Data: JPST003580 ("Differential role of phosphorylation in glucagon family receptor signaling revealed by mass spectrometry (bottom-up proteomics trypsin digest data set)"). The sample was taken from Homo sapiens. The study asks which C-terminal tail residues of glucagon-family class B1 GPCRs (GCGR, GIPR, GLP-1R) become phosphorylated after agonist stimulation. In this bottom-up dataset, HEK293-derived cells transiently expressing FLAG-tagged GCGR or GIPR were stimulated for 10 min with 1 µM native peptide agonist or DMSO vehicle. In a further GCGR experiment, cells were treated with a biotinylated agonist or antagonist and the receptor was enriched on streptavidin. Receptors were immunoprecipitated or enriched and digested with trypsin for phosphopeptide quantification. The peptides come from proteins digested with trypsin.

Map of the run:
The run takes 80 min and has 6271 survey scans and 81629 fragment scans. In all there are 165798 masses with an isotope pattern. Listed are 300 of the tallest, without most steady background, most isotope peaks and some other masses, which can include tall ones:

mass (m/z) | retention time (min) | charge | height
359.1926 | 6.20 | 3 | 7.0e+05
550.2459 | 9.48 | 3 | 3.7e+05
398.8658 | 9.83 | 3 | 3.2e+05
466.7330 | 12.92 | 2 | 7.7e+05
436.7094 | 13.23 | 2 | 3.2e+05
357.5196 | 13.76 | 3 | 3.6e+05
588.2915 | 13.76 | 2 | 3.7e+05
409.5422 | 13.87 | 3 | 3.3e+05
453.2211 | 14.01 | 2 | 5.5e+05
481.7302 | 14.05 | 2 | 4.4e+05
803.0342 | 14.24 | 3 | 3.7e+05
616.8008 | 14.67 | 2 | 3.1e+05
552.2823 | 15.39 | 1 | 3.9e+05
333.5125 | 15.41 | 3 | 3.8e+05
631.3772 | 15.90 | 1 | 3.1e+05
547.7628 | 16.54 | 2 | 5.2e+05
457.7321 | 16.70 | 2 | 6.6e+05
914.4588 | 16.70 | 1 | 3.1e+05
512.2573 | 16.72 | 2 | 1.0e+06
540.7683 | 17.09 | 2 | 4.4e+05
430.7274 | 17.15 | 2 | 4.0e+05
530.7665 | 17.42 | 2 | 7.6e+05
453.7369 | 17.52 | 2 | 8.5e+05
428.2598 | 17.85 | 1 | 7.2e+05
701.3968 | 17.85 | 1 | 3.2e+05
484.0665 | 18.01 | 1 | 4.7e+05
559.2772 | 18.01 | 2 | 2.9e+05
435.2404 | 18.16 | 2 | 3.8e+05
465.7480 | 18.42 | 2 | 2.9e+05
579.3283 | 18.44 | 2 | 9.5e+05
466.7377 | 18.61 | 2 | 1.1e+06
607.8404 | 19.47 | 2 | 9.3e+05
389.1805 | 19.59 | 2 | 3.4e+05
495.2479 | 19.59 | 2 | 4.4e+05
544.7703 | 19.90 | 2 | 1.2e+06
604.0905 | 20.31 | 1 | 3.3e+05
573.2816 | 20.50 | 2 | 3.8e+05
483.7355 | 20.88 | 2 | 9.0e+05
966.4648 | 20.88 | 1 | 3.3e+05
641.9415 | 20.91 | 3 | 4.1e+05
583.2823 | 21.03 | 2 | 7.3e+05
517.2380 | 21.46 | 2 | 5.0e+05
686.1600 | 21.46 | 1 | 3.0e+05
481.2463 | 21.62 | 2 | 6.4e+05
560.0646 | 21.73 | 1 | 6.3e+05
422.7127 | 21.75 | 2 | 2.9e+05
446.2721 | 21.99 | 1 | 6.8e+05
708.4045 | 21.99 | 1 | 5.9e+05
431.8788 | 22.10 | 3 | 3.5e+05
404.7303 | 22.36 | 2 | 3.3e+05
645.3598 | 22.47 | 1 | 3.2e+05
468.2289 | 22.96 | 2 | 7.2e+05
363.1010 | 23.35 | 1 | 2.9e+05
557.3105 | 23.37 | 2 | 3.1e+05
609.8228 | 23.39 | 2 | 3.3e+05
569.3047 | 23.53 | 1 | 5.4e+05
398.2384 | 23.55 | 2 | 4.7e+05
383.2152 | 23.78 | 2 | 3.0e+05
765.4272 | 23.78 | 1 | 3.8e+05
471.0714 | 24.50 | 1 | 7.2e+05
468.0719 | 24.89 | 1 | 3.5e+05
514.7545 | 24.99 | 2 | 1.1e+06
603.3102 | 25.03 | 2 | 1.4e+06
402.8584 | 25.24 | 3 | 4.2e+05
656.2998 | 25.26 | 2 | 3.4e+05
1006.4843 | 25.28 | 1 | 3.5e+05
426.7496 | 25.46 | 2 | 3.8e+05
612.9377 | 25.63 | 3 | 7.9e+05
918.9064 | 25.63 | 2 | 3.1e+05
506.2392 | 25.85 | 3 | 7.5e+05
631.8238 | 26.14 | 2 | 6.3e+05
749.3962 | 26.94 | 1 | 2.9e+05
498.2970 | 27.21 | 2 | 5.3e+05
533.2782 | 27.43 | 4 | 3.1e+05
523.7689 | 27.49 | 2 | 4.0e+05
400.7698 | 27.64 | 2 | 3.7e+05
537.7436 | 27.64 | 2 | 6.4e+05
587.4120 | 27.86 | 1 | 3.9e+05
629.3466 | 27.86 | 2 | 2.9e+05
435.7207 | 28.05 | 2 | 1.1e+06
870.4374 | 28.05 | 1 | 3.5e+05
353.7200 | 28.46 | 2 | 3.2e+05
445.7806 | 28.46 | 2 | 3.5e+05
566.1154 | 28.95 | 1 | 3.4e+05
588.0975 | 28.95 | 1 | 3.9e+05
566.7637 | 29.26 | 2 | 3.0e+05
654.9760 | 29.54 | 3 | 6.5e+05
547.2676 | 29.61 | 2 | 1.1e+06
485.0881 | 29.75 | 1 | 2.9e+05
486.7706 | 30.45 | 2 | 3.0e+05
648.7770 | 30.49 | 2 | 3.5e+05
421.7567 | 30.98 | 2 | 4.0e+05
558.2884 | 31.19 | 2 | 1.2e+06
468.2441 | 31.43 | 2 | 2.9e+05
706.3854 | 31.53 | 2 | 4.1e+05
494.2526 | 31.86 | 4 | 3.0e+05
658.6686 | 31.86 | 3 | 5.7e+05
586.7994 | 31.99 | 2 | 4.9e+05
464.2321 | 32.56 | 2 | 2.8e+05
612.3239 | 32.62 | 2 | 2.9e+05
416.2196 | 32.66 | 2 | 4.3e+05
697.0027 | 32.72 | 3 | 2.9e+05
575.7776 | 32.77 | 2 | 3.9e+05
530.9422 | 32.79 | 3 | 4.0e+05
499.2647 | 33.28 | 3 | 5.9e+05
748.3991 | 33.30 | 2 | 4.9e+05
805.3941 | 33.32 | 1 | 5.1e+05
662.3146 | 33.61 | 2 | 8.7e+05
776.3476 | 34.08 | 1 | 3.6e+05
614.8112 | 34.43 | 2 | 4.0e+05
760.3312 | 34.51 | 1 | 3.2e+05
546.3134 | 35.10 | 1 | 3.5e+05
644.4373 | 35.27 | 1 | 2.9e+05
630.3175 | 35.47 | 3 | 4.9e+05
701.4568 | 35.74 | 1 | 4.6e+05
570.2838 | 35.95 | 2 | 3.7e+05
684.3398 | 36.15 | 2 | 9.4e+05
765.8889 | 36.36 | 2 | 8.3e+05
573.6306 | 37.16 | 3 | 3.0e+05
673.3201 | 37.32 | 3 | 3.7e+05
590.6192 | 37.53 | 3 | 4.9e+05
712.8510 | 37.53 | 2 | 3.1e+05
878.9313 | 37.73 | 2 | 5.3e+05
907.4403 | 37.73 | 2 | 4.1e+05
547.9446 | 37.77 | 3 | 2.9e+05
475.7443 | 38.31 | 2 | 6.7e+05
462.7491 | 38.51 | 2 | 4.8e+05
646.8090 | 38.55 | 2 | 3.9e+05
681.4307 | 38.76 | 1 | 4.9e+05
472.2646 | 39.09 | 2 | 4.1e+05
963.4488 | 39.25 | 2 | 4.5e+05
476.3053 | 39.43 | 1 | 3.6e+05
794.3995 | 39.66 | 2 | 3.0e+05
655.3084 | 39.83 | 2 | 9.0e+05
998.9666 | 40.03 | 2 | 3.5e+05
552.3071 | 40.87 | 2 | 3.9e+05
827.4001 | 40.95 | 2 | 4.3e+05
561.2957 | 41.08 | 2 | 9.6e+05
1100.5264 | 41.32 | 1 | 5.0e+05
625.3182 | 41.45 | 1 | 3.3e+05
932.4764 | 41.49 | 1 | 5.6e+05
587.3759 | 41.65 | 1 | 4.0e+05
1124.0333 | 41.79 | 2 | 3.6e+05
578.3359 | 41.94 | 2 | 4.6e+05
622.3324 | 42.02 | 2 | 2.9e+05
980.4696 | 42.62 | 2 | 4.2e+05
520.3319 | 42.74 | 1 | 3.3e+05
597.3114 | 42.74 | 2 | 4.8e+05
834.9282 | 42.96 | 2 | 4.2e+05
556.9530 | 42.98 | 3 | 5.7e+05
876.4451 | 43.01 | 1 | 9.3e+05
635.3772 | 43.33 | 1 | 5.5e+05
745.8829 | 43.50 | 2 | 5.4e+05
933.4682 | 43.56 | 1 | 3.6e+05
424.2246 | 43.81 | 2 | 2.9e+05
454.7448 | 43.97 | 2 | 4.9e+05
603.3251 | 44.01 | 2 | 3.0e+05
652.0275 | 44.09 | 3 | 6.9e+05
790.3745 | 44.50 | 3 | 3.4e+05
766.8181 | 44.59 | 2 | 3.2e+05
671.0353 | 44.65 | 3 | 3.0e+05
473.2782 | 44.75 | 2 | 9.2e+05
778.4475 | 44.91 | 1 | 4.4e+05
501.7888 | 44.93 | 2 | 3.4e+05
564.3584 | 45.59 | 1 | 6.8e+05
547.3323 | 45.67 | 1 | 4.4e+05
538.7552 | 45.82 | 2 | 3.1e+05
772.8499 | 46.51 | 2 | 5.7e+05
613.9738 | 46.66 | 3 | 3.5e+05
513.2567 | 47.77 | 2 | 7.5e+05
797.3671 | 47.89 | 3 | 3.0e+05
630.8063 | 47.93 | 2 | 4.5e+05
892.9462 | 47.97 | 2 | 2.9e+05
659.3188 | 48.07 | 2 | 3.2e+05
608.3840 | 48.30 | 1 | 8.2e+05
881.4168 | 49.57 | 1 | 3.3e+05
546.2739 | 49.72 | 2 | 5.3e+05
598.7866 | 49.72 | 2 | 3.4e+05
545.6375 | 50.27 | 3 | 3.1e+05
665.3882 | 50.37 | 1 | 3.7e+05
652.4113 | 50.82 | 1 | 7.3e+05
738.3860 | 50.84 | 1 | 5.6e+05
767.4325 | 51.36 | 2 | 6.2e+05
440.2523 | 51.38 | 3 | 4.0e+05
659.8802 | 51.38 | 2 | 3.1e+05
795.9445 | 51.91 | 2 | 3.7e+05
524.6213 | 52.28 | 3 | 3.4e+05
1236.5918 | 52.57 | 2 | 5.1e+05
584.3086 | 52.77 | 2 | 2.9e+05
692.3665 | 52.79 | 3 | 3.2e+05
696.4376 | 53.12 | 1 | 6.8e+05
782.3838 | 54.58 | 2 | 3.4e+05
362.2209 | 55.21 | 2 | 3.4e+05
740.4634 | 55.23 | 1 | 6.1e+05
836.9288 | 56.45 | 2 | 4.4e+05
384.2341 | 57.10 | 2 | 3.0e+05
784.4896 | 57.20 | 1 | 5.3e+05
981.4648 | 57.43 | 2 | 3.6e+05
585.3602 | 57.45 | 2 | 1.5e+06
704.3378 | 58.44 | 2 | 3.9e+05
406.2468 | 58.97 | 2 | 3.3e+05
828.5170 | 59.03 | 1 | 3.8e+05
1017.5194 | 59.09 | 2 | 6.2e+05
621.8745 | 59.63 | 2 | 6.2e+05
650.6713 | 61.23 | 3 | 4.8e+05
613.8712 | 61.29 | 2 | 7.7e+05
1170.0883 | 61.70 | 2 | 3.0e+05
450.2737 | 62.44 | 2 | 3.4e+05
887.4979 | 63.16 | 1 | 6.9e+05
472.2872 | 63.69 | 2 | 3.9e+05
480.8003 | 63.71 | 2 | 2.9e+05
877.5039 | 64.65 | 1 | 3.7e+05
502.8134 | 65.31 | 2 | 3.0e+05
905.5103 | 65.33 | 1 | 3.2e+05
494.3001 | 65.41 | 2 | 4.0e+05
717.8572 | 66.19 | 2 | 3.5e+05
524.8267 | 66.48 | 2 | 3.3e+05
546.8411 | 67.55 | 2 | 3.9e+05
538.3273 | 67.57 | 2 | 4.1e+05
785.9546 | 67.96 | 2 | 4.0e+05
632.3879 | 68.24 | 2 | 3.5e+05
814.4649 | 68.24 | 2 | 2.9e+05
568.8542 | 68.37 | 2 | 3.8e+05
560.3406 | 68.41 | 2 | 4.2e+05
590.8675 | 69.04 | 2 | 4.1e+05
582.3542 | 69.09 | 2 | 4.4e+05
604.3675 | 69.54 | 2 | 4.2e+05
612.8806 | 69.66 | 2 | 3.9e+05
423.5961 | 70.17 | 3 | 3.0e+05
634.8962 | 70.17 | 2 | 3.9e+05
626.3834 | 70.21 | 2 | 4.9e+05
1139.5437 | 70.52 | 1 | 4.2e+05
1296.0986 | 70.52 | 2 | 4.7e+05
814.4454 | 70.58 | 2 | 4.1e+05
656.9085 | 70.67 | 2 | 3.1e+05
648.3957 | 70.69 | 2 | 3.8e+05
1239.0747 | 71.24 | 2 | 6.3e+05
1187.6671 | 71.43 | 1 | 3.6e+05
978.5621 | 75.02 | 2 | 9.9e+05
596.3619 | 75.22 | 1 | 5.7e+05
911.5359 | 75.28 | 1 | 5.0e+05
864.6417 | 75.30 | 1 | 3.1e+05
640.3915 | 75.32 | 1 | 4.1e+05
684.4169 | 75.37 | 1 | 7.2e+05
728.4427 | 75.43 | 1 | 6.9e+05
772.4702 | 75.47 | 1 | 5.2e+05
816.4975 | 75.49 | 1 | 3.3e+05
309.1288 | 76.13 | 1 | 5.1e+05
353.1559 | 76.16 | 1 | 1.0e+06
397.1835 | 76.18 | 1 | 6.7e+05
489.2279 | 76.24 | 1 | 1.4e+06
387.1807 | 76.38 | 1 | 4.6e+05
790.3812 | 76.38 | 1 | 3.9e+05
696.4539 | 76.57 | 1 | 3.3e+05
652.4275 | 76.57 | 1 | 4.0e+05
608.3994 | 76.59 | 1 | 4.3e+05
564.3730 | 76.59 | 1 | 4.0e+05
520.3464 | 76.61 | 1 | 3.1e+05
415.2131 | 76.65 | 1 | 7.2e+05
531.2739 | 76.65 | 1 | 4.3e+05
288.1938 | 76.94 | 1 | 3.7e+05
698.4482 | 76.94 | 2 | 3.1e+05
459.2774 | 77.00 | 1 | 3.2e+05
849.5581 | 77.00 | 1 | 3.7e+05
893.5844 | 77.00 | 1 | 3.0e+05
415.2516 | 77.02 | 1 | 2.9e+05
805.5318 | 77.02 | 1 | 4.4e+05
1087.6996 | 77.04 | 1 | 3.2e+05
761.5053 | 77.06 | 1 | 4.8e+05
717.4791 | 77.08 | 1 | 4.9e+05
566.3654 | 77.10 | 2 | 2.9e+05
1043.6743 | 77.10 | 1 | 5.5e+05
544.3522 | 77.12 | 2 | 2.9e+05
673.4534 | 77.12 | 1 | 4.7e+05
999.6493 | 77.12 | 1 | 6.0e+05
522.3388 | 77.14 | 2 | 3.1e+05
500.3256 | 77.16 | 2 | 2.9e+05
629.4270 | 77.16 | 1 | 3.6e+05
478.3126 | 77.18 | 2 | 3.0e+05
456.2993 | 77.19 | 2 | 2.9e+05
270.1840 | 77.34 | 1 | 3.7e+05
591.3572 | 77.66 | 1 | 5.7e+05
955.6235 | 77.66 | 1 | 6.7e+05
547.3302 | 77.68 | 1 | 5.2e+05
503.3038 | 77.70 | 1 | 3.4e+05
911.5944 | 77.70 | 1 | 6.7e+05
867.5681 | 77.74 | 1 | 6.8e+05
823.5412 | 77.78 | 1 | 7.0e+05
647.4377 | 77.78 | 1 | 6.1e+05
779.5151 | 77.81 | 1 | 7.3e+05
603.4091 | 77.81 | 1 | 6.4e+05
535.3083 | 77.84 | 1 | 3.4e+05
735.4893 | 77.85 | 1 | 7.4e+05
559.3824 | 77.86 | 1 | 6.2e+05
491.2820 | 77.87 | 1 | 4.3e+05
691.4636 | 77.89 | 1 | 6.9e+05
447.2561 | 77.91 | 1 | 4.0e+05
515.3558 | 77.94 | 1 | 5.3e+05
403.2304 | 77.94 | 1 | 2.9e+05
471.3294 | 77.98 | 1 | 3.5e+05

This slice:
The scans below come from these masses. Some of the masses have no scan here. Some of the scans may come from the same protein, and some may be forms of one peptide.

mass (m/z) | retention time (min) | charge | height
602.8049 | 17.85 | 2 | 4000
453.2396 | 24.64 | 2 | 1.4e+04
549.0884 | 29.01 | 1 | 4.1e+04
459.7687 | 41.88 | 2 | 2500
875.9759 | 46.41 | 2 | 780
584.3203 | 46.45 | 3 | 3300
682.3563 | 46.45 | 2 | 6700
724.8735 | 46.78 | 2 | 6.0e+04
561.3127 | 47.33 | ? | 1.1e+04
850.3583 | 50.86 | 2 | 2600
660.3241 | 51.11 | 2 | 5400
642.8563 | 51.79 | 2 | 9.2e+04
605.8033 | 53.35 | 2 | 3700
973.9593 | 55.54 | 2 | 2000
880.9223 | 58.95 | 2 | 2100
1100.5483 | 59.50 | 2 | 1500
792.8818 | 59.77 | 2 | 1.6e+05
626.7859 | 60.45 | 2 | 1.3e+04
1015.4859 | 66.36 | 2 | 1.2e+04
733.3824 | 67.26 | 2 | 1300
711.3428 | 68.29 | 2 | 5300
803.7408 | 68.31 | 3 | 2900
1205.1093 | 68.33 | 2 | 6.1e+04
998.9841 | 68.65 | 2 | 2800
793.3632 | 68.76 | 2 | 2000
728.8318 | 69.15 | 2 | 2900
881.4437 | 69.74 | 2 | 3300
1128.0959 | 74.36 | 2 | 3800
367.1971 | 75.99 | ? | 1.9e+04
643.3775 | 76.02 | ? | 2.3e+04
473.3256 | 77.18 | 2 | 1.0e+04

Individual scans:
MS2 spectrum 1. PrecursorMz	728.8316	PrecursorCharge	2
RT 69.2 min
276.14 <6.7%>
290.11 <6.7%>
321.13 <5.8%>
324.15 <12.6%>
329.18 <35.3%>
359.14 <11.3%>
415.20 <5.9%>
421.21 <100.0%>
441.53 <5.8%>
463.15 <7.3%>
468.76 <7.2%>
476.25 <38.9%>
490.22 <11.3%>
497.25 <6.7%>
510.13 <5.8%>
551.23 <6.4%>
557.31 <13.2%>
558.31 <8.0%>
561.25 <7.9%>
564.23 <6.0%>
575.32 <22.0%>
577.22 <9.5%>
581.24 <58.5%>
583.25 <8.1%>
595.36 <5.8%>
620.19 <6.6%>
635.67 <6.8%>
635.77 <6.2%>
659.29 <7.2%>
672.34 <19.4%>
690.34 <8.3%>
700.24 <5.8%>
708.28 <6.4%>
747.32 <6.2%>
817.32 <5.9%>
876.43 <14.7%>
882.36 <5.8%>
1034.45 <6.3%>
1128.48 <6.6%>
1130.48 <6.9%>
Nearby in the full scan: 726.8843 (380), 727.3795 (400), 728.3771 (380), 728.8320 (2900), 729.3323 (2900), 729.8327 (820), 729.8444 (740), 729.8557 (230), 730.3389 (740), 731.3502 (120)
Ranked matches: {"SIQFVDWC[Carbamidomethyl]PTGF": "very strong"}
Assignments: QF internal (276.14), y3 (324.15), b3 (329.18), C[Carbamidomethyl]PT internal (359.14), y4 (421.21), b4 (476.25), b5-H2O (557.31), b5 (575.32), y5 (581.24), b6-H2O (672.34), b6 (690.34), b7 (876.43), y9 (1128.48)

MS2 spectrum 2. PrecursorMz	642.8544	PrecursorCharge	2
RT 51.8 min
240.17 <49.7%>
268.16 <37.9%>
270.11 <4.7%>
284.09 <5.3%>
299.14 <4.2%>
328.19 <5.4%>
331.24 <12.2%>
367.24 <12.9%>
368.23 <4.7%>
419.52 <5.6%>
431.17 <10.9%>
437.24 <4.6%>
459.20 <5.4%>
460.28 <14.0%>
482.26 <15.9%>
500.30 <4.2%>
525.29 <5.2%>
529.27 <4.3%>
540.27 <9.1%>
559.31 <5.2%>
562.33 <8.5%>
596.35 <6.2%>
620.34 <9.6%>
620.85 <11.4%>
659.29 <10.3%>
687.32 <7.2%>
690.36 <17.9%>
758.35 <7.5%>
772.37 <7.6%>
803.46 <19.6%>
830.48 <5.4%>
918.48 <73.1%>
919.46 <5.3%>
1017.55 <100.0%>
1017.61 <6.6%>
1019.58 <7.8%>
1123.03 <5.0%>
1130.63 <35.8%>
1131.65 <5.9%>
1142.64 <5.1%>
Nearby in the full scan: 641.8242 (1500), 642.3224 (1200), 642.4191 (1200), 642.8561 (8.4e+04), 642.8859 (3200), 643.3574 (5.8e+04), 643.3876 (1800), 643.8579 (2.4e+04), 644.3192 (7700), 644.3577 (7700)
Ranked matches: {"FRDGLTISFTK": "very weak"}
Assignments: b4-NH3 (459.20), y4 (482.26), b6 (690.36), b7 (803.46)

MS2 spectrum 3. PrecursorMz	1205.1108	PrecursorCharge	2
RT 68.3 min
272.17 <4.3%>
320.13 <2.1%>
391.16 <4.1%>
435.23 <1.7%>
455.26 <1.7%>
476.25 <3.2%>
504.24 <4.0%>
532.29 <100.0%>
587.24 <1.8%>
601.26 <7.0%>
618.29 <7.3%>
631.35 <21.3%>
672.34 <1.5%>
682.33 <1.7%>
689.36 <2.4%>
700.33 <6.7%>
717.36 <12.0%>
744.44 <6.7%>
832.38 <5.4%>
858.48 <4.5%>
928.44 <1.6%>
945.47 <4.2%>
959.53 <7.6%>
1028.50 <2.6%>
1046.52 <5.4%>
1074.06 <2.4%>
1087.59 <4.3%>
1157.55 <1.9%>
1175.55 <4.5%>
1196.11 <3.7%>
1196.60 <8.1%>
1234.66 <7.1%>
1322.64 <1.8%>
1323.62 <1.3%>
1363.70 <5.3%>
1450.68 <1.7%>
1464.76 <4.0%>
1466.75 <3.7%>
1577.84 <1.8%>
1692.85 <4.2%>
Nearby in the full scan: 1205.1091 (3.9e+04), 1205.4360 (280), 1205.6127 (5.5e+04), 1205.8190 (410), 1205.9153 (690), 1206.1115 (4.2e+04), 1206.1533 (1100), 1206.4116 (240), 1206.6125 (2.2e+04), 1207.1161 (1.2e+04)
Ranked matches: {"FDGALNVDLTEFQTNLVPYPR": "very strong"}
Assignments: y2 (272.17), b3 (320.13), b4 (391.16), y3 (435.23), a5 (476.25), b5 (504.24), y4 (532.29), b6-NH3 (601.26), b6 (618.29), y5 (631.35), a7 (689.36), b7-NH3 (700.33), b7 (717.36), y6 (744.44), b8 (832.38), y7 (858.48), b9-NH3 (928.44), b9 (945.47), y8 (959.53), b10-H2O (1028.50), b10 (1046.52), y19++ (1074.06), y9 (1087.59), b11-H2O (1157.55), b11 (1175.55), precursor-H2O++ (1196.11), precursor-NH3++ (1196.60), y10 (1234.66), b12 (1322.64), y11 (1363.70), b13 (1450.68), y12 (1464.76), y13 (1577.84), y14 (1692.85)

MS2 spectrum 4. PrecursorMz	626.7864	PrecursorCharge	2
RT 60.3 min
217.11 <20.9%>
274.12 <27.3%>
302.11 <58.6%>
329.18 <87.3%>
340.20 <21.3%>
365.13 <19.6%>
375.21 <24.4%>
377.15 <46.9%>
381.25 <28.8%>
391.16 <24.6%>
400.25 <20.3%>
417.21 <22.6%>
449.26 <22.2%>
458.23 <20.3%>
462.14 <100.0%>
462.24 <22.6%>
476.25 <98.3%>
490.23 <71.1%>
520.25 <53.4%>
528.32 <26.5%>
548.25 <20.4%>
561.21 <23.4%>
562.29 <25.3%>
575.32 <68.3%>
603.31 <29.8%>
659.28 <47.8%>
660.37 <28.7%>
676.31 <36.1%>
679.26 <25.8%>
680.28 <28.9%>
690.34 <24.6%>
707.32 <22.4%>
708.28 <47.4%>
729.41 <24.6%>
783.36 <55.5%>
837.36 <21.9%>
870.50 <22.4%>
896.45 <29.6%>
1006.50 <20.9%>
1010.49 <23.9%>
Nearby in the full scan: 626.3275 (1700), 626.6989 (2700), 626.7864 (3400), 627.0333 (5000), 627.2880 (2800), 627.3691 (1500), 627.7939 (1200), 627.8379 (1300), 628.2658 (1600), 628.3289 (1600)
Relative to scan 1, this peptide measures about 204.09 Da lighter. Shared peaks include scan 1's b3, b4, b5 and b6. Shifted by that mass: that scan's y4 to 217.11 (y2 here), y5 to 377.15 (y3 here).
Ranked matches: {"SIQFVDWC[Carbamidomethyl]PT": "very strong"}
Assignments: y2 (217.11), b3 (329.18), y3 (377.15), b4-H2O (458.23), DWC[Carbamidomethyl] internal (462.14), b4 (476.25), FVDW internal (548.25), VDWC[Carbamidomethyl] internal (561.21), b5 (575.32), b6 (690.34)

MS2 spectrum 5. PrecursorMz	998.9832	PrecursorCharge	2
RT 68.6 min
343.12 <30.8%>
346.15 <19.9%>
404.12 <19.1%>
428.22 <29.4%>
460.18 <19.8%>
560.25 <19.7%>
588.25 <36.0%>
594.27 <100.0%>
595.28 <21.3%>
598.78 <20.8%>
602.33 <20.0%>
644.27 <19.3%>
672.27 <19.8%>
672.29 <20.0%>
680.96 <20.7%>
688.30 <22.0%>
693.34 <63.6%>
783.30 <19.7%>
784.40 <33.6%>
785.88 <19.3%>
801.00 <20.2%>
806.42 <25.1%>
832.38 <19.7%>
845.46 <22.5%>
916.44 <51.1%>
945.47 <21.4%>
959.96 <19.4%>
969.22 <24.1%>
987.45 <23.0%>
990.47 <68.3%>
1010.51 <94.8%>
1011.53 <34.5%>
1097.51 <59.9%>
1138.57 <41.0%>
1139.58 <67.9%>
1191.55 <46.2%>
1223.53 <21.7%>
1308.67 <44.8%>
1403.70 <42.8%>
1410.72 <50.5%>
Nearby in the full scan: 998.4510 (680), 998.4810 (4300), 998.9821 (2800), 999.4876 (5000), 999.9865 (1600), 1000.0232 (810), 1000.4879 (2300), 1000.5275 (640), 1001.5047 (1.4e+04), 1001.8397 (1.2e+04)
Ranked matches: {"LADQC[Carbamidomethyl]TGLQGFLVFHSFG": "strong"}
Assignments: DQC[Carbamidomethyl] internal (404.12), b4 (428.22), a5 (560.25), b5 (588.25), y5 (594.27), b6-NH3 (672.27), y6 (693.34), y7 (806.42), b9 (987.45), precursor-NH3++ (990.47), y9 (1010.51), y10 (1138.57), b11 (1191.55), y12 (1308.67), b13 (1403.70)

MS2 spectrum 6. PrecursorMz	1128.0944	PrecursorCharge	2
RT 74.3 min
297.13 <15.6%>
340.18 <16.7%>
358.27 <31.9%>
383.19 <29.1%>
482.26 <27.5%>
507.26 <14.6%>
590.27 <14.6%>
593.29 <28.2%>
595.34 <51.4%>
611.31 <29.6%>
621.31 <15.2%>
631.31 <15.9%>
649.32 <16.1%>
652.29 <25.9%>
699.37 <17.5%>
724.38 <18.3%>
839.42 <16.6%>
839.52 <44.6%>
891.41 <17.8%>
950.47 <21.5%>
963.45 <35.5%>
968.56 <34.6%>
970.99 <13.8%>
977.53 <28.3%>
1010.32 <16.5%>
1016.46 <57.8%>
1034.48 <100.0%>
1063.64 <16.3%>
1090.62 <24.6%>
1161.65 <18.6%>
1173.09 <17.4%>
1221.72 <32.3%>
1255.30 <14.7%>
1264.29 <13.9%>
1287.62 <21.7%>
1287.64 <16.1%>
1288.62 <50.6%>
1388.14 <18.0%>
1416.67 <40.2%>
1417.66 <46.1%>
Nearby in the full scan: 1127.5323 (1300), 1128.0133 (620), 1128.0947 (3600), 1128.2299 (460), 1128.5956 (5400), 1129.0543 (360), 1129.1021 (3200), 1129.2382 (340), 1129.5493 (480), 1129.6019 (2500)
Ranked matches: {"ITFTGEADQAPGVEPGDIVLLL": "strong"}
Assignments: y3 (358.27), PGDIV internal (482.26), PGDIVL internal (595.34), b6-H2O (631.31), b6 (649.32), y8 (839.52), b9 (963.45), y9 (968.56), b10-H2O (1016.46), b10 (1034.48), y12 (1221.72), b13 (1287.62), b14 (1416.67), b14 iso1 (1417.66)

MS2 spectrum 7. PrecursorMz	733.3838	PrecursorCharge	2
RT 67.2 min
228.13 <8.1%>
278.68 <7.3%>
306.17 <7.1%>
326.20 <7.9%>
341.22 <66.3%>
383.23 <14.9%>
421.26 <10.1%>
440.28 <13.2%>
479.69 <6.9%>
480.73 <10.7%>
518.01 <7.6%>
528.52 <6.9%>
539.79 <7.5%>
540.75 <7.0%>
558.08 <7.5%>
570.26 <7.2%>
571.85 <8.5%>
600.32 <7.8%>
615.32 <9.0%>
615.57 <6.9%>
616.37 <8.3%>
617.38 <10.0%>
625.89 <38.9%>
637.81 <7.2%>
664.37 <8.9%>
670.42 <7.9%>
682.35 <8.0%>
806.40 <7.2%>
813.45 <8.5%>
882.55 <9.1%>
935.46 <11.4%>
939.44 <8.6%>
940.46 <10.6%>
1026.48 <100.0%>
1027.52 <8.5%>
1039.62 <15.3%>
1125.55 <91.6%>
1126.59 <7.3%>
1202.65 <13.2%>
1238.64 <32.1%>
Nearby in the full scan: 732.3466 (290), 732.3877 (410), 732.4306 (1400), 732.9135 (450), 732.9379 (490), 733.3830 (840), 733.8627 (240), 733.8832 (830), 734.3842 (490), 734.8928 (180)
Ranked matches: {"NLLVSGW[Dioxidation]WGFVR": "moderate", "NLLVSGWW[Dioxidation]GFVR": "very weak"}
The site of the modification is ambiguous.
Assignments, taking the likeliest candidate: b2 (228.13), b3 (341.22), y3 (421.26), b4 (440.28), y5 (664.37), y7 (939.44), y8 (1026.48), b9-H2O (1027.52), y9 (1125.55), y10 (1238.64)

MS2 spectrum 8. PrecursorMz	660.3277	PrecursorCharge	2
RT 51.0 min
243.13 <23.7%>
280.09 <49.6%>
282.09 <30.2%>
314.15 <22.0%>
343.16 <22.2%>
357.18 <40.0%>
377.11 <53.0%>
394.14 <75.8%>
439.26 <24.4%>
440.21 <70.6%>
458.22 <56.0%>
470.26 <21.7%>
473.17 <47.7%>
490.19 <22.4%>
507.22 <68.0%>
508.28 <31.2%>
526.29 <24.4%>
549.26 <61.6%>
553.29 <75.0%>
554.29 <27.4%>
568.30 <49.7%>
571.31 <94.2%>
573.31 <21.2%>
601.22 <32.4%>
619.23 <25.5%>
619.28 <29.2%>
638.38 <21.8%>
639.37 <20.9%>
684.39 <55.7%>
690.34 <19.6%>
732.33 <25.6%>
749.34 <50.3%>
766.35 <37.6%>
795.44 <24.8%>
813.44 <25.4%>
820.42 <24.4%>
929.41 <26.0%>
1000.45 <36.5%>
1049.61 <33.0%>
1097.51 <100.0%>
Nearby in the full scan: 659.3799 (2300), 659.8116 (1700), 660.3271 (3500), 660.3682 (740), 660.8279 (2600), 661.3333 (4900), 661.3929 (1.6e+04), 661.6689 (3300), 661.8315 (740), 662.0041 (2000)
Ranked matches: {"LDQTLLELNNM[Oxidation]": "very strong"}
Assignments: LE internal (243.13), y2 (280.09), b3 (357.18), y3-NH3 (377.11), y3 (394.14), b4-H2O (440.21), b4 (458.22), LELN internal (470.26), y4-NH3 (490.19), y4 (507.22), b5-H2O (553.29), b5 (571.31), y5-NH3 (619.23), b6 (684.39), y6-NH3 (732.33), y6 (749.34), b7 (813.44)

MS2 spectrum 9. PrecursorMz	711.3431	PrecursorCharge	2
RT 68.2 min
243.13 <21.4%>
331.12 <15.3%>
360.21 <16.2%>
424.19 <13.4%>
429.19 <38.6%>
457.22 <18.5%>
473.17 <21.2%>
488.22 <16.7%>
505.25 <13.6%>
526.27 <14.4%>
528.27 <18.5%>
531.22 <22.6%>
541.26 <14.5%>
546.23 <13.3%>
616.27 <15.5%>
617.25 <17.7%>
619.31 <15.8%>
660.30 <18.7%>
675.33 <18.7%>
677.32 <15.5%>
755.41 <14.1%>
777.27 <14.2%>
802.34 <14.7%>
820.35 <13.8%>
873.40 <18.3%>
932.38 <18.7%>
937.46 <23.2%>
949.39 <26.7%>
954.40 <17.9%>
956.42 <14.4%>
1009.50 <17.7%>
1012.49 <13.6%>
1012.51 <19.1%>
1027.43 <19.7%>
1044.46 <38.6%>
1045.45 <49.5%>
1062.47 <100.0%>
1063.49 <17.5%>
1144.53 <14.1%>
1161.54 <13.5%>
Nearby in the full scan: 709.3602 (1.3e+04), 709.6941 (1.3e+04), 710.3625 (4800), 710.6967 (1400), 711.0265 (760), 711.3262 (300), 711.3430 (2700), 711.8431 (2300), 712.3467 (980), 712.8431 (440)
Ranked matches: {"GVDNTFADELVEL": "moderate"}
Assignments: y2-H2O (243.13), DNT internal (331.12), y3 (360.21), b6-H2O (616.27), b6-NH3 (617.25), b8-H2O (802.34), b8 (820.35), b9 (949.39), b10-H2O (1044.46), b10-NH3 (1045.45), b10 (1062.47), b11 (1161.54)

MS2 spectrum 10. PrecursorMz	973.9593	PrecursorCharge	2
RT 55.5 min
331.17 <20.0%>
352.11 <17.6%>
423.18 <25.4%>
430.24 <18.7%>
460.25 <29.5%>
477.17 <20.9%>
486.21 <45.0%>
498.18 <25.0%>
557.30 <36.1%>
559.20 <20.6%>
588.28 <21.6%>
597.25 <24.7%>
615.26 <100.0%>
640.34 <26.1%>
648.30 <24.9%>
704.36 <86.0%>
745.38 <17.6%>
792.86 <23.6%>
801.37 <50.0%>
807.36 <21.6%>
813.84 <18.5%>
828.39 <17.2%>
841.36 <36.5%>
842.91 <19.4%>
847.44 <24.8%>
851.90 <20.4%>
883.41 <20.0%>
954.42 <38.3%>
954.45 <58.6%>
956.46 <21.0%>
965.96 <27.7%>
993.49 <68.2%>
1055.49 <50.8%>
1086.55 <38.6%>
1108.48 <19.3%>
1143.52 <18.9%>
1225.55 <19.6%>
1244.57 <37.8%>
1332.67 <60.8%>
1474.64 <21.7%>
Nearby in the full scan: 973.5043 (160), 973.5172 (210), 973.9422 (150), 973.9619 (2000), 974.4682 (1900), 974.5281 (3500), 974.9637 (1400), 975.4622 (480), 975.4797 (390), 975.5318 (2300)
Ranked matches: {"VEEQEPELTSTPNFVVE": "strong"}
Assignments: NFVV internal (460.25), b4 (486.21), b5-H2O (597.25), b5 (615.26), y6 (704.36), b7 (841.36), b8 (954.45), y9 (993.49), b9 (1055.49), b11-H2O (1225.55), y12 (1332.67)

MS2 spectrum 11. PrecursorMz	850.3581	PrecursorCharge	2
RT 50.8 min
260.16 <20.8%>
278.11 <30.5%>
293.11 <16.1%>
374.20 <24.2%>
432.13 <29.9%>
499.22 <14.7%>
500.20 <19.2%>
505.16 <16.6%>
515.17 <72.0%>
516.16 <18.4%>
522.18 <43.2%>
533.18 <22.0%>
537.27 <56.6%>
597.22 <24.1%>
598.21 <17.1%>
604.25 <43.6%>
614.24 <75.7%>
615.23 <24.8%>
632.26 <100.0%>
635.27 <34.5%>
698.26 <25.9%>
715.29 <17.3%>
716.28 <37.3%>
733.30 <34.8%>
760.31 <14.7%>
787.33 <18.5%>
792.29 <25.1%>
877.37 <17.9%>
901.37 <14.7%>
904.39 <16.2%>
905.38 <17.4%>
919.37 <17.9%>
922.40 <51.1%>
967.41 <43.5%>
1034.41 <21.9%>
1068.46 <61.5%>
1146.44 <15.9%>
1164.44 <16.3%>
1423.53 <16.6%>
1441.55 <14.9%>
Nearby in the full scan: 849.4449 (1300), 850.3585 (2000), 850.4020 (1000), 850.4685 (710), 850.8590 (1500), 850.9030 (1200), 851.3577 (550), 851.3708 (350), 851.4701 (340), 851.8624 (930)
Ranked matches: {"NSDDTVTWDEYNIQ": "very strong"}
Assignments: y2 (260.16), YN internal (278.11), EY internal (293.11), y3 (374.20), b4 (432.13), b5-H2O (515.17), b5-NH3 (516.16), DEYN internal (522.18), b5 (533.18), y4 (537.27), b6-H2O (614.24), b6-NH3 (615.23), b6 (632.26), b7-H2O (715.29), b7 (733.30), b8-H2O (901.37), b8 (919.37), y7 (967.41), b9 (1034.41), y8 (1068.46), b12-NH3 (1423.53)

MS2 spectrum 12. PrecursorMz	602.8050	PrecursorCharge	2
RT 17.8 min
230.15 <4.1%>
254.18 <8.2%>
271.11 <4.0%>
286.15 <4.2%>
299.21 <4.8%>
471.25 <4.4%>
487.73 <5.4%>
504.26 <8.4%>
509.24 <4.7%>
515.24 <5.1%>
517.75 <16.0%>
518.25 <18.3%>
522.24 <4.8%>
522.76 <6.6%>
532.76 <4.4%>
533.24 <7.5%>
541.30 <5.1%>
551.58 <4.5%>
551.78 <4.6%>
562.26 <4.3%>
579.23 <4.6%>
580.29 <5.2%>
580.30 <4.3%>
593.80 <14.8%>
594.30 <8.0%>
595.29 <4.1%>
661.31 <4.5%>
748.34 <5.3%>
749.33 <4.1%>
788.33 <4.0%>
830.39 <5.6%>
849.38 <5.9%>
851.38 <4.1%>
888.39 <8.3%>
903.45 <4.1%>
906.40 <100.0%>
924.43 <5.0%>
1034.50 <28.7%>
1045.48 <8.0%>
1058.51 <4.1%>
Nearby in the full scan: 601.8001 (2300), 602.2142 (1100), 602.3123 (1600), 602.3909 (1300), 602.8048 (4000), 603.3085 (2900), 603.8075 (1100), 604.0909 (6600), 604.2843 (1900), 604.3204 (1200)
Ranked matches: {"[Carbamidomethyl]-LKGTEDELDK": "strong"}
Assignments: b2 (299.21), y4 (504.26), y9-NH3++ (509.24), y9++ (517.75), y9++ iso1 (518.25), precursor-H2O++ (593.80), precursor-NH3++ (594.30), y6 (748.34), b7 (830.39), y7 (849.38), y8-H2O (888.39), y8 (906.40), y9 (1034.50), b9 (1058.51)

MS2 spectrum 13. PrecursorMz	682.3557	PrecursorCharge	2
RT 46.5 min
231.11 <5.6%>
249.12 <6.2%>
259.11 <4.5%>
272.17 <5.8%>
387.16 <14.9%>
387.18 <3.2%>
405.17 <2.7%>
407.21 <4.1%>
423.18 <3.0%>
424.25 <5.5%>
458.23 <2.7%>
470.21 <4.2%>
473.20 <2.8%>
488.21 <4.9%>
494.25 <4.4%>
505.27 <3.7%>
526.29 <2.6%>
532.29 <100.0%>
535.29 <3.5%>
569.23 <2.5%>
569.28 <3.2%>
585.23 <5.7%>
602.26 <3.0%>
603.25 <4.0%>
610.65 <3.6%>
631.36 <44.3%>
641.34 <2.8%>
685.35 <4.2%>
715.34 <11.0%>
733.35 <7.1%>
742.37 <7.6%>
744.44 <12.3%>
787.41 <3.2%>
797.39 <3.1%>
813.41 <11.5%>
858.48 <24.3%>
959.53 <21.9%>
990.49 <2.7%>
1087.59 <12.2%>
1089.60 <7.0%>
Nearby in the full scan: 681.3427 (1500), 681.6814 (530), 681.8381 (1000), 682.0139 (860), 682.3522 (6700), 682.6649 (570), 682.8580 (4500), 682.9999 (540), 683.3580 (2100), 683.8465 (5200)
Relative to scan 3, this peptide measures about 1045.51 Da lighter. Shared peaks include that scan's y2, y4, y5, y6, y7, y8 and y9. Moved by the same mass: scan 3's b13 to 405.17 (b3 here).
Ranked matches: {"EFQTNLVPYPR": "very strong"}
Assignments: a2 (249.12), b2-H2O (259.11), y2 (272.17), b3-H2O (387.16), b3 (405.17), NLVP internal (424.25), b4-H2O (488.21), y4 (532.29), y9-H2O++ (535.29), b5-H2O (602.26), b5-NH3 (603.25), y5 (631.36), b6-H2O (715.34), b6 (733.35), y6 (744.44), y7 (858.48), y8 (959.53), y9 (1087.59)

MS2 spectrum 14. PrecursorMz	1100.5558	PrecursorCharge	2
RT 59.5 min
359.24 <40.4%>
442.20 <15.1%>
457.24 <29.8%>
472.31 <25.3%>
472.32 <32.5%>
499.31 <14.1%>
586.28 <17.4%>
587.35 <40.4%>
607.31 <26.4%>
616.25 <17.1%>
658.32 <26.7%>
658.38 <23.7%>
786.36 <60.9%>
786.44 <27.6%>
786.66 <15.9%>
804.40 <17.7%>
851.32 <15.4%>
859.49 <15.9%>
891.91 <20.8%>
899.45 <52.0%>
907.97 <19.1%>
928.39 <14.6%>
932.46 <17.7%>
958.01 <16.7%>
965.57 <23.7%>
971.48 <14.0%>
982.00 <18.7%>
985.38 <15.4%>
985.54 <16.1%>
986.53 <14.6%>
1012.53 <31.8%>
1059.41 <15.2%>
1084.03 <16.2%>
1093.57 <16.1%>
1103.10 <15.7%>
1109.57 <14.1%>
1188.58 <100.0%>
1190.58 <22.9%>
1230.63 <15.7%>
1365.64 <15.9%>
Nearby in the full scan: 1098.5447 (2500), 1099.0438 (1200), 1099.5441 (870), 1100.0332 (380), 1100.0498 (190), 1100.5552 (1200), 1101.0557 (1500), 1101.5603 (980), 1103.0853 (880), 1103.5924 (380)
Ranked matches: {"[Carbamidomethyl]-IAQSEAELISDEAQADLALR": "moderate"}
Assignments: y3 (359.24), b4 (457.24), y4 (472.32), b5 (586.28), y5 (587.35), y6 (658.38), b7 (786.36), y7 (786.44), b8 (899.45), y18-NH3++ (971.48), y9 (986.53), b9 (1012.53), y11 (1188.58)

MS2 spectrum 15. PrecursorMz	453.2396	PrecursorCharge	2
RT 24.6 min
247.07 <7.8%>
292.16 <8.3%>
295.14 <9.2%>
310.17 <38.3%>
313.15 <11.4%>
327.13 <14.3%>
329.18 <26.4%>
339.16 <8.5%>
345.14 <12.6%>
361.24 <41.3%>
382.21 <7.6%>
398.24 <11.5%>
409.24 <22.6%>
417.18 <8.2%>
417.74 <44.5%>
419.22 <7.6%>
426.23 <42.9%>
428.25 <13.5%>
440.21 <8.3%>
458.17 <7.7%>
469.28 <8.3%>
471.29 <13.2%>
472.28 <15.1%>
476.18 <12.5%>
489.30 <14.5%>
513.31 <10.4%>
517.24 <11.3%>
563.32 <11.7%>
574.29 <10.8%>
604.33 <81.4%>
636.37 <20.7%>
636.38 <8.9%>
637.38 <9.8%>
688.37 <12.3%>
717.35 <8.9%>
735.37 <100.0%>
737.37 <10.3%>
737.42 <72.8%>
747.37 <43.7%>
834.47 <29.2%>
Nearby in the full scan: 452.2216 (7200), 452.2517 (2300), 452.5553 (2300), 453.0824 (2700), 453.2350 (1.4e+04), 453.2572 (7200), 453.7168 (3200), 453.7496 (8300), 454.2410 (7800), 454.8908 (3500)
Ranked matches: {"[Carbamidomethyl]-IMDQTLK": "strong"}
Assignments: DQT-H2O internal (327.13), DQT internal (345.14), y3 (361.24), b3 (417.18), y4-H2O (471.29), y4-NH3 (472.28), MDQT internal (476.18), y4 (489.30), y5 (604.33), y6-H2O (717.35), y6 (735.37)

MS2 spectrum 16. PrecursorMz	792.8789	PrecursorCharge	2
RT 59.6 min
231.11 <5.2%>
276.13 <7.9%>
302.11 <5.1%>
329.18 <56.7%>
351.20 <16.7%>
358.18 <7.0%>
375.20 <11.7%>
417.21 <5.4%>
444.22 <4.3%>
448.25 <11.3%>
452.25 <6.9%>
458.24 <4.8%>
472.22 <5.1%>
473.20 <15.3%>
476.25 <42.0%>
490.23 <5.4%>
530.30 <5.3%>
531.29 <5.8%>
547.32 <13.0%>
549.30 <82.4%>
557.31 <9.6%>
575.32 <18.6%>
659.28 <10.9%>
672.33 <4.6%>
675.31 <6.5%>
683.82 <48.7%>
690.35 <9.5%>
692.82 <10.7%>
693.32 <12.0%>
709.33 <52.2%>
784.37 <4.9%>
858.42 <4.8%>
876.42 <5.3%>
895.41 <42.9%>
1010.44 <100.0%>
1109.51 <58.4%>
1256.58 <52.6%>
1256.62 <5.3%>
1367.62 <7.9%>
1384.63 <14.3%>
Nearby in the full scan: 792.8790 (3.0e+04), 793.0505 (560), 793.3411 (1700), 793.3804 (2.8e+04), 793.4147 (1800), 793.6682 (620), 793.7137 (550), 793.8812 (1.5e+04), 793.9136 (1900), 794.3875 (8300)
Relative to scan 1, this peptide measures about 128.09 Da heavier. Shared peaks include that scan's b3, b4, b5, b6 and b7. Moved by the same mass: that scan's y3 to 452.25 (y4 here), y4 to 549.30 (y5 here), y5 to 709.33 (y6 here), y9 to 1256.58 (y10 here).
Ranked matches: {"SIQFVDWC[Carbamidomethyl]PTGFK": "very strong"}
Assignments: QF internal (276.13), DW internal (302.11), b3 (329.18), y3 (351.20), a4 (448.25), y4 (452.25), b4-H2O (458.24), b4 (476.25), QFVD internal (490.23), y5-H2O (531.29), a5 (547.32), y5 (549.30), b5-H2O (557.31), b5 (575.32), b6-H2O (672.33), y11-H2O++ (683.82), b6 (690.35), y11++ (692.82), y11++ iso1 (693.32), y6 (709.33), precursor-NH3++ (784.37), b7-H2O (858.42), b7 (876.42), y7 (895.41), y8 (1010.44), y9 (1109.51), y10 (1256.58), y11-NH3 (1367.62), y11 (1384.63)

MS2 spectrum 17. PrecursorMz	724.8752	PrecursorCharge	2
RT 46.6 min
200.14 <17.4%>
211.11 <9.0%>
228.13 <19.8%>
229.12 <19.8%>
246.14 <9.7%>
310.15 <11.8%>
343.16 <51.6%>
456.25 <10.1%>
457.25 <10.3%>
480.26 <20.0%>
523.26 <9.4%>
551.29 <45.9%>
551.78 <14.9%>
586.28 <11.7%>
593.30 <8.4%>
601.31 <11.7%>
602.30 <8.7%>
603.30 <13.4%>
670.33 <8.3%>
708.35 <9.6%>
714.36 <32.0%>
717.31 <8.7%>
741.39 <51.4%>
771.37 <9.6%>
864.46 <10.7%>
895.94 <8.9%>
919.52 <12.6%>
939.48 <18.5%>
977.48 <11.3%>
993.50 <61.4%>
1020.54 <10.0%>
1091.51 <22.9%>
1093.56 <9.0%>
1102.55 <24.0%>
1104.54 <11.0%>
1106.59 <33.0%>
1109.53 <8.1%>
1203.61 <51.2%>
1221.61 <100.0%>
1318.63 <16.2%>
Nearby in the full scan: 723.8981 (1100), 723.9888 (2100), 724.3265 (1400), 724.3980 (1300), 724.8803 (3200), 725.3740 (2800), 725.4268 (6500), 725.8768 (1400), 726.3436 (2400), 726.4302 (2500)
Ranked matches: {"NLDIERPTYTNL": "very strong"}
Assignments: a2 (200.14), b2-NH3 (211.11), b2 (228.13), y2-NH3 (229.12), y2 (246.14), b3 (343.16), b4 (456.25), b9++ (551.78), y5-H2O (593.30), b10++ (602.30), y6 (708.35), b6 (741.39), y7 (864.46), b8 (939.48), y8 (993.50), b9 (1102.55), y9 (1106.59), b10 (1203.61), y10 (1221.61)

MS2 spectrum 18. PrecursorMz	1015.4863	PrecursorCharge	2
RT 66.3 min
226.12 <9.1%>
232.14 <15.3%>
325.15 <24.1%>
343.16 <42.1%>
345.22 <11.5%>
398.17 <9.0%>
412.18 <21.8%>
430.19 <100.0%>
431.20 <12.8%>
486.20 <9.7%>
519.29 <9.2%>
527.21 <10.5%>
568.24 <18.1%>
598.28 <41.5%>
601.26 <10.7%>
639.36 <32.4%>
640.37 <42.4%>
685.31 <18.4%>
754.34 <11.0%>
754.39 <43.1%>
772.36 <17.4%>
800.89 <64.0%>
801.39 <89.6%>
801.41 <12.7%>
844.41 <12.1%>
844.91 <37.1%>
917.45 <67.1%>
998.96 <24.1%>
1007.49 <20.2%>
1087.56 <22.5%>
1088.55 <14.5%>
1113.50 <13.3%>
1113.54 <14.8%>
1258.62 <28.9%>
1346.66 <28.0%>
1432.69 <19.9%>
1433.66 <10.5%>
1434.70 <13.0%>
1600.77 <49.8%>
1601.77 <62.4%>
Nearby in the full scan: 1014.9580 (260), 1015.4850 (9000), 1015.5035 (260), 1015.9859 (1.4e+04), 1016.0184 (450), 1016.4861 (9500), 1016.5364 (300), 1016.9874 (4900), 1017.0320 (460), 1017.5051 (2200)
Ranked matches: {"NDLSPASSGNAVYDFFIGR": "very strong"}
Assignments: y2 (232.14), b3-H2O (325.15), b3 (343.16), y3 (345.22), b4-H2O (412.18), b4 (430.19), b6 (598.28), y5 (639.36), b7 (685.31), b8-H2O (754.34), y6 (754.39), y15++ (800.89), y15++ iso1 (801.39), y16++ (844.41), y7 (917.45), y9 (1087.56), y11 (1258.62), y13 (1432.69), y15 (1600.77), y15 iso1 (1601.77)

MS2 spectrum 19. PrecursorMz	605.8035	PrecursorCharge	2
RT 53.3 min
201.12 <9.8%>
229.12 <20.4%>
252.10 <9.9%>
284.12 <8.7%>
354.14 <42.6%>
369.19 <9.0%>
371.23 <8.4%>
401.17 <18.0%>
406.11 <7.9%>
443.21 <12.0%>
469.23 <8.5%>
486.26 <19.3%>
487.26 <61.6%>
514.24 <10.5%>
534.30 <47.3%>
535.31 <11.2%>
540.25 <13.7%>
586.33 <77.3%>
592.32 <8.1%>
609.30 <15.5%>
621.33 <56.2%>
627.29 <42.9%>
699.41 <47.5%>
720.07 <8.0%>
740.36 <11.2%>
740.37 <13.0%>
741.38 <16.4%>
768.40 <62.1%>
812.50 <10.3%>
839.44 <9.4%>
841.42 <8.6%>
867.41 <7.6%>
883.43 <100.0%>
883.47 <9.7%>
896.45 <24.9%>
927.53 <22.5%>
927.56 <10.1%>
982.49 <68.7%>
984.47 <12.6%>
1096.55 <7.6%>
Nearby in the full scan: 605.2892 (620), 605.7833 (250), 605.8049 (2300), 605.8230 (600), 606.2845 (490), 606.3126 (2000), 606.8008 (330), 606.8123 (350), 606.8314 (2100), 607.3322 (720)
Ranked matches: {"DLVDFSPVYR": "very strong"}
Assignments: a2 (201.12), b2 (229.12), b4 (443.21), y4 (534.30), y5 (621.33), y6 (768.40), y7 (883.43), y8 (982.49)

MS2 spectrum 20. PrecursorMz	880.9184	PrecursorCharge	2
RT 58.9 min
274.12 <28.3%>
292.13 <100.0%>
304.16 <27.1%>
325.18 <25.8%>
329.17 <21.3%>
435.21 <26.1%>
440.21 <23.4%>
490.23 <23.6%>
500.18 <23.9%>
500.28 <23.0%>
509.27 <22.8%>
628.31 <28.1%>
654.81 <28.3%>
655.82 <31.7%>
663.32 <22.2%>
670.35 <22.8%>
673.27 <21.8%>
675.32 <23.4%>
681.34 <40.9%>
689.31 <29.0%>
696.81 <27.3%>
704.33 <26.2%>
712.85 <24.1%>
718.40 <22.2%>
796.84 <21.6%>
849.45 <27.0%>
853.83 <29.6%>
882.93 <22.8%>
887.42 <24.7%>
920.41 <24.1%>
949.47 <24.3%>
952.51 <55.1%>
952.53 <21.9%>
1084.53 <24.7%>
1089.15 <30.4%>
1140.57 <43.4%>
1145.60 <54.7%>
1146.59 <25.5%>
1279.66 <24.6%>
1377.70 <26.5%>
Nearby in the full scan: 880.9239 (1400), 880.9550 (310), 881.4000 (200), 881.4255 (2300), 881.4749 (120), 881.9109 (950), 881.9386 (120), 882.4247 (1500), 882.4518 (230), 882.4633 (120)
Ranked matches: {"[Carbamidomethyl]-SFGGGTGSGFTSLLMER": "very weak"}
Assignments: b2-H2O (274.12), b2 (292.13), y2 (304.16), y3 (435.21), y7 (849.45), y10 (1140.57)

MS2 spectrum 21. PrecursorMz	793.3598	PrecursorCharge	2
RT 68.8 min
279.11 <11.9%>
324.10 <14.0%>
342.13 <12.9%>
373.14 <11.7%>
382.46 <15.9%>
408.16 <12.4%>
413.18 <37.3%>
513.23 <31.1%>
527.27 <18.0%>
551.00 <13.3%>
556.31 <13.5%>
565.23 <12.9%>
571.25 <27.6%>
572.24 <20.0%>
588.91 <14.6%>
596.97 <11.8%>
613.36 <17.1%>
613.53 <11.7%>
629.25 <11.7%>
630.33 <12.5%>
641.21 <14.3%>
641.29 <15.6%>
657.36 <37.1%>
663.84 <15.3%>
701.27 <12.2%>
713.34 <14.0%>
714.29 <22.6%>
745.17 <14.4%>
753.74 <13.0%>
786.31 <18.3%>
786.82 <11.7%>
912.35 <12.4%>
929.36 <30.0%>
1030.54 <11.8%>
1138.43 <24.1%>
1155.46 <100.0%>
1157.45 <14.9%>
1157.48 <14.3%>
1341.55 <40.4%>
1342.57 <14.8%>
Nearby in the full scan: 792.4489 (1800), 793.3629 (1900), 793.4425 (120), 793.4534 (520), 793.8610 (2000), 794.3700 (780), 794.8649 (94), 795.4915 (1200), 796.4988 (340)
Ranked matches: {"WDPTANEDPEWIL": "moderate"}
Assignments: EDP internal (342.13), PTANE internal (513.23), b5 (571.25), y5 (657.36), b8 (929.36), b10-NH3 (1138.43), b10 (1155.46), b11 (1341.55)

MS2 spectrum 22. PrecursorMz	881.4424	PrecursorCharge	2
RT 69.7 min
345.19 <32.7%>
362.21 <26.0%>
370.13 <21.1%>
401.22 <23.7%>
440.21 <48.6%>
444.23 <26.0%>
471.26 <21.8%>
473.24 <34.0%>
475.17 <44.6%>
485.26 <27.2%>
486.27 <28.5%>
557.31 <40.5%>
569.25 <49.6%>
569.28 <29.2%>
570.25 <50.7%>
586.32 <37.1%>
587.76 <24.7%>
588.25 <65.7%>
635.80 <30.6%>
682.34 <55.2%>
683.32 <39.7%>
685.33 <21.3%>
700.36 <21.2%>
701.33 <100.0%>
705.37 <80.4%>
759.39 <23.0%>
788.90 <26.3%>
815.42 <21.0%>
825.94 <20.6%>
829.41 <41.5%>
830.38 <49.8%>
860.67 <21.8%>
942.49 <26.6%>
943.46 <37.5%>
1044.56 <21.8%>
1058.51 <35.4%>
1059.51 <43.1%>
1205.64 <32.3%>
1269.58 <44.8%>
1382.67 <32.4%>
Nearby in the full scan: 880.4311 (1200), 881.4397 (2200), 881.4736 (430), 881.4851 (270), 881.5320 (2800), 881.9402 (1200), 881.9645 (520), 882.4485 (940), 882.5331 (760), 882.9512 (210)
Ranked matches: {"LSEEEILENPDLFLT": "strong"}
Assignments: y3-H2O (362.21), PDLF internal (473.24), SEEE internal (475.17), PDLFL internal (586.32), b5 (588.25), b6-H2O (683.32), b6 (701.33), y6 (705.37), b8 (943.46), b11 (1269.58), b12 (1382.67)

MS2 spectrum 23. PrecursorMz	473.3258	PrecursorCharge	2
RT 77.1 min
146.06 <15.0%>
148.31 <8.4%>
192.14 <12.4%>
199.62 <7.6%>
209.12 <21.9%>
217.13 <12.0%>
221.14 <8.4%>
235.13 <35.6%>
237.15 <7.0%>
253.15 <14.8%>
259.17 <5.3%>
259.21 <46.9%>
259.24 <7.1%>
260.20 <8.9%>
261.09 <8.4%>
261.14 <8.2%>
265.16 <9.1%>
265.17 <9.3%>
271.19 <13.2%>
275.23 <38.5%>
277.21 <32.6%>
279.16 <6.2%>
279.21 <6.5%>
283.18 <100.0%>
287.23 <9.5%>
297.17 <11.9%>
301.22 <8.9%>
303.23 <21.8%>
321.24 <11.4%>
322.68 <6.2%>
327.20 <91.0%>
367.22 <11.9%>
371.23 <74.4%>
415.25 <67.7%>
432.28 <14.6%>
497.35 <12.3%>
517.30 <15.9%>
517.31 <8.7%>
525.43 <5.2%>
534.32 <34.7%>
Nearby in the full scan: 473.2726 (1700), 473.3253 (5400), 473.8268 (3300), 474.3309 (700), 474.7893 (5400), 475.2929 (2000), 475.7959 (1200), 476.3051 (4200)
Ranked matches: no reliable match

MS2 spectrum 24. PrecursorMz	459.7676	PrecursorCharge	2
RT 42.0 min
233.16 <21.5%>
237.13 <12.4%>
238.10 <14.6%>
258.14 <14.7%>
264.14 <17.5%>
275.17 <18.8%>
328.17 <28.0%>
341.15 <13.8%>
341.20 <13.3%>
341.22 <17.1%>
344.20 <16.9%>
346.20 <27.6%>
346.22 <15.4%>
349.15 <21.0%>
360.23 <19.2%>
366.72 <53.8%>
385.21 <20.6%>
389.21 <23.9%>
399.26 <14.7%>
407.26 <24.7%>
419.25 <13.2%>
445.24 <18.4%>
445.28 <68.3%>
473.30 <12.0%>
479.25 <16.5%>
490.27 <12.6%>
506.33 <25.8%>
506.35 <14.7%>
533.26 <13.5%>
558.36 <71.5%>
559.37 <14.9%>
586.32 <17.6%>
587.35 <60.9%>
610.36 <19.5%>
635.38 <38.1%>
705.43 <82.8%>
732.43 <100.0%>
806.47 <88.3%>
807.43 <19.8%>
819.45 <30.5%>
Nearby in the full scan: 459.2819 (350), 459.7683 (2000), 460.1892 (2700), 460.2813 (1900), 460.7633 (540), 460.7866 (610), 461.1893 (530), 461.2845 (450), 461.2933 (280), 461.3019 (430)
Ranked matches: {"VSPEVFLK": "very strong"}
Assignments: VFL internal (360.23), y6++ (366.72), y3 (407.26), y4 (506.33), PEVFL internal (586.32), y5 (635.38), y6 (732.43), y7 (819.45)

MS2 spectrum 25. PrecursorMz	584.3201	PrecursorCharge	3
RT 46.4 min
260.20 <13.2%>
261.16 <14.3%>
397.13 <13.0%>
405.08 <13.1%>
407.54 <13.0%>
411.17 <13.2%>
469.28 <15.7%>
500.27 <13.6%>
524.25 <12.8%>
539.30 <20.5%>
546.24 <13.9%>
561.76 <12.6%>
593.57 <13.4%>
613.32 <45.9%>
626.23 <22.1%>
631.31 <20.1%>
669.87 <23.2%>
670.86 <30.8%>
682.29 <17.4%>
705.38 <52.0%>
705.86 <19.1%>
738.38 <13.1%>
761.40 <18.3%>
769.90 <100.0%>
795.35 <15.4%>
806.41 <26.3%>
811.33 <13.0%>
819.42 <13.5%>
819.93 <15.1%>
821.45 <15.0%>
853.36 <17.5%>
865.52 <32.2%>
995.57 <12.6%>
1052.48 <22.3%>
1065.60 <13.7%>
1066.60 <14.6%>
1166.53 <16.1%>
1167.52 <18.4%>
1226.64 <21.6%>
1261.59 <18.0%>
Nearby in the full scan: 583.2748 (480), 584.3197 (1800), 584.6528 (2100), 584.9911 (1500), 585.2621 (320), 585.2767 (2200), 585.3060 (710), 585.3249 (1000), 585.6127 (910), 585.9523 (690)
Ranked matches: {"LVEALC[Carbamidomethyl]AEHQINLIK": "very strong"}
Assignments: y2 (260.20), QINL internal (469.28), y10++ (613.32), y11++ (669.87), y12++ (705.38), y13-NH3++ (761.40), y13++ (769.90), y14++ (819.42), y14++ iso1 (819.93), y7 (865.52), y9 (1065.60)

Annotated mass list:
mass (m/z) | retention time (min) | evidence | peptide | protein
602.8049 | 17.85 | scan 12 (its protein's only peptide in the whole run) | [Carbamidomethyl]-LKGTEDELDK | TPM4 (or a close relative) (rests on one peptide)
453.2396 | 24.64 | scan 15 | [Carbamidomethyl]-IMDQTLK | TPM1 (or a close relative)
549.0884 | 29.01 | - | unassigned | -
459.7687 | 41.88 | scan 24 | VSPEVFLK | DNAAF5
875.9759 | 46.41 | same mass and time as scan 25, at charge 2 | LVEALC[Carbamidomethyl]AEHQINLIK | RPS12
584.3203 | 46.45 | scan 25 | LVEALC[Carbamidomethyl]AEHQINLIK | RPS12
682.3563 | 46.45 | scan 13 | EFQTNLVPYPR | TUBA1B (or a close relative)
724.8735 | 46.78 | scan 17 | NLDIERPTYTNL | TUBA1B (or a close relative)
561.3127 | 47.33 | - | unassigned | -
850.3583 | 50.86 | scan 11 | NSDDTVTWDEYNIQ | RCN2
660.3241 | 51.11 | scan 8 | LDQTLLELNNM[Oxidation] | TPM1 (or a close relative)
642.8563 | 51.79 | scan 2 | FRDGLTISFTK (only a guess) | USP9X (or a close relative), if the peptide is right
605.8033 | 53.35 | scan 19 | DLVDFSPVYR | EXOC6 (or a close relative)
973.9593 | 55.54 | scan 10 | VEEQEPELTSTPNFVVE | C1QBP
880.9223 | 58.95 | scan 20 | [Carbamidomethyl]-SFGGGTGSGFTSLLMER (only a guess) | TUBA1B (or a close relative), if the peptide is right
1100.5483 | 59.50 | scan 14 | [Carbamidomethyl]-IAQSEAELISDEAQADLALR (uncertain) | MYO6, if the peptide is right
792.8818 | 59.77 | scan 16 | SIQFVDWC[Carbamidomethyl]PTGFK | TUBA1B (or a close relative)
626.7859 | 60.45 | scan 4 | SIQFVDWC[Carbamidomethyl]PT | TUBA1B (or a close relative)
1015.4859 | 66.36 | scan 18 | NDLSPASSGNAVYDFFIGR | LBR
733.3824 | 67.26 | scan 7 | NLLVSGW[Dioxidation]WGFVR (site uncertain) | LBR
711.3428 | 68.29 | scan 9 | GVDNTFADELVEL (uncertain) | C1QBP, if the peptide is right
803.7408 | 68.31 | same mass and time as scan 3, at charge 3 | FDGALNVDLTEFQTNLVPYPR | TUBA1B (or a close relative)
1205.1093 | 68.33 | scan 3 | FDGALNVDLTEFQTNLVPYPR | TUBA1B (or a close relative)
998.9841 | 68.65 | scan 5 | LADQC[Carbamidomethyl]TGLQGFLVFHSFG | TUBA1B (or a close relative)
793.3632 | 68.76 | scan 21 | WDPTANEDPEWIL (uncertain) | RCN2, if the peptide is right
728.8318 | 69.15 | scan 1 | SIQFVDWC[Carbamidomethyl]PTGF | TUBA1B (or a close relative)
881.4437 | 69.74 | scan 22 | LSEEEILENPDLFLT | RCN2
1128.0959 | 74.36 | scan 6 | ITFTGEADQAPGVEPGDIVLLL | DNAJA2
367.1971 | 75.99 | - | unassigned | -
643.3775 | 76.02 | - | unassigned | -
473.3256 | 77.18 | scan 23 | unassigned | -

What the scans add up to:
- Scans 1, 3, 4, 5, 13, 16 and 17: 7 peptides of Tubulin alpha-1B chain (TUBA1B, P68363). These scans cover residues 125-142, 216-227, 244-264 and 340-352 of its 451 residues. Each could also come from a close relative. Scan 20 may belong here too.
- Scans 7 and 18: 2 peptides of Delta(14)-sterol reductase LBR (LBR, Q14739). These scans cover residues 354-372 and 533-544 of its 615 residues.
- Scans 8 and 15: 2 peptides of Isoform 3 of Tropomyosin alpha-1 chain (TPM1, P09493-3). These scans cover residues 199-205 and 274-284 of its 284 residues. Each could also come from a close relative.
- Scans 11 and 22: 2 peptides of Reticulocalbin-2 (RCN2, Q14257). These scans cover residues 112-125 and 283-297 of its 317 residues. Scan 21 may belong here too.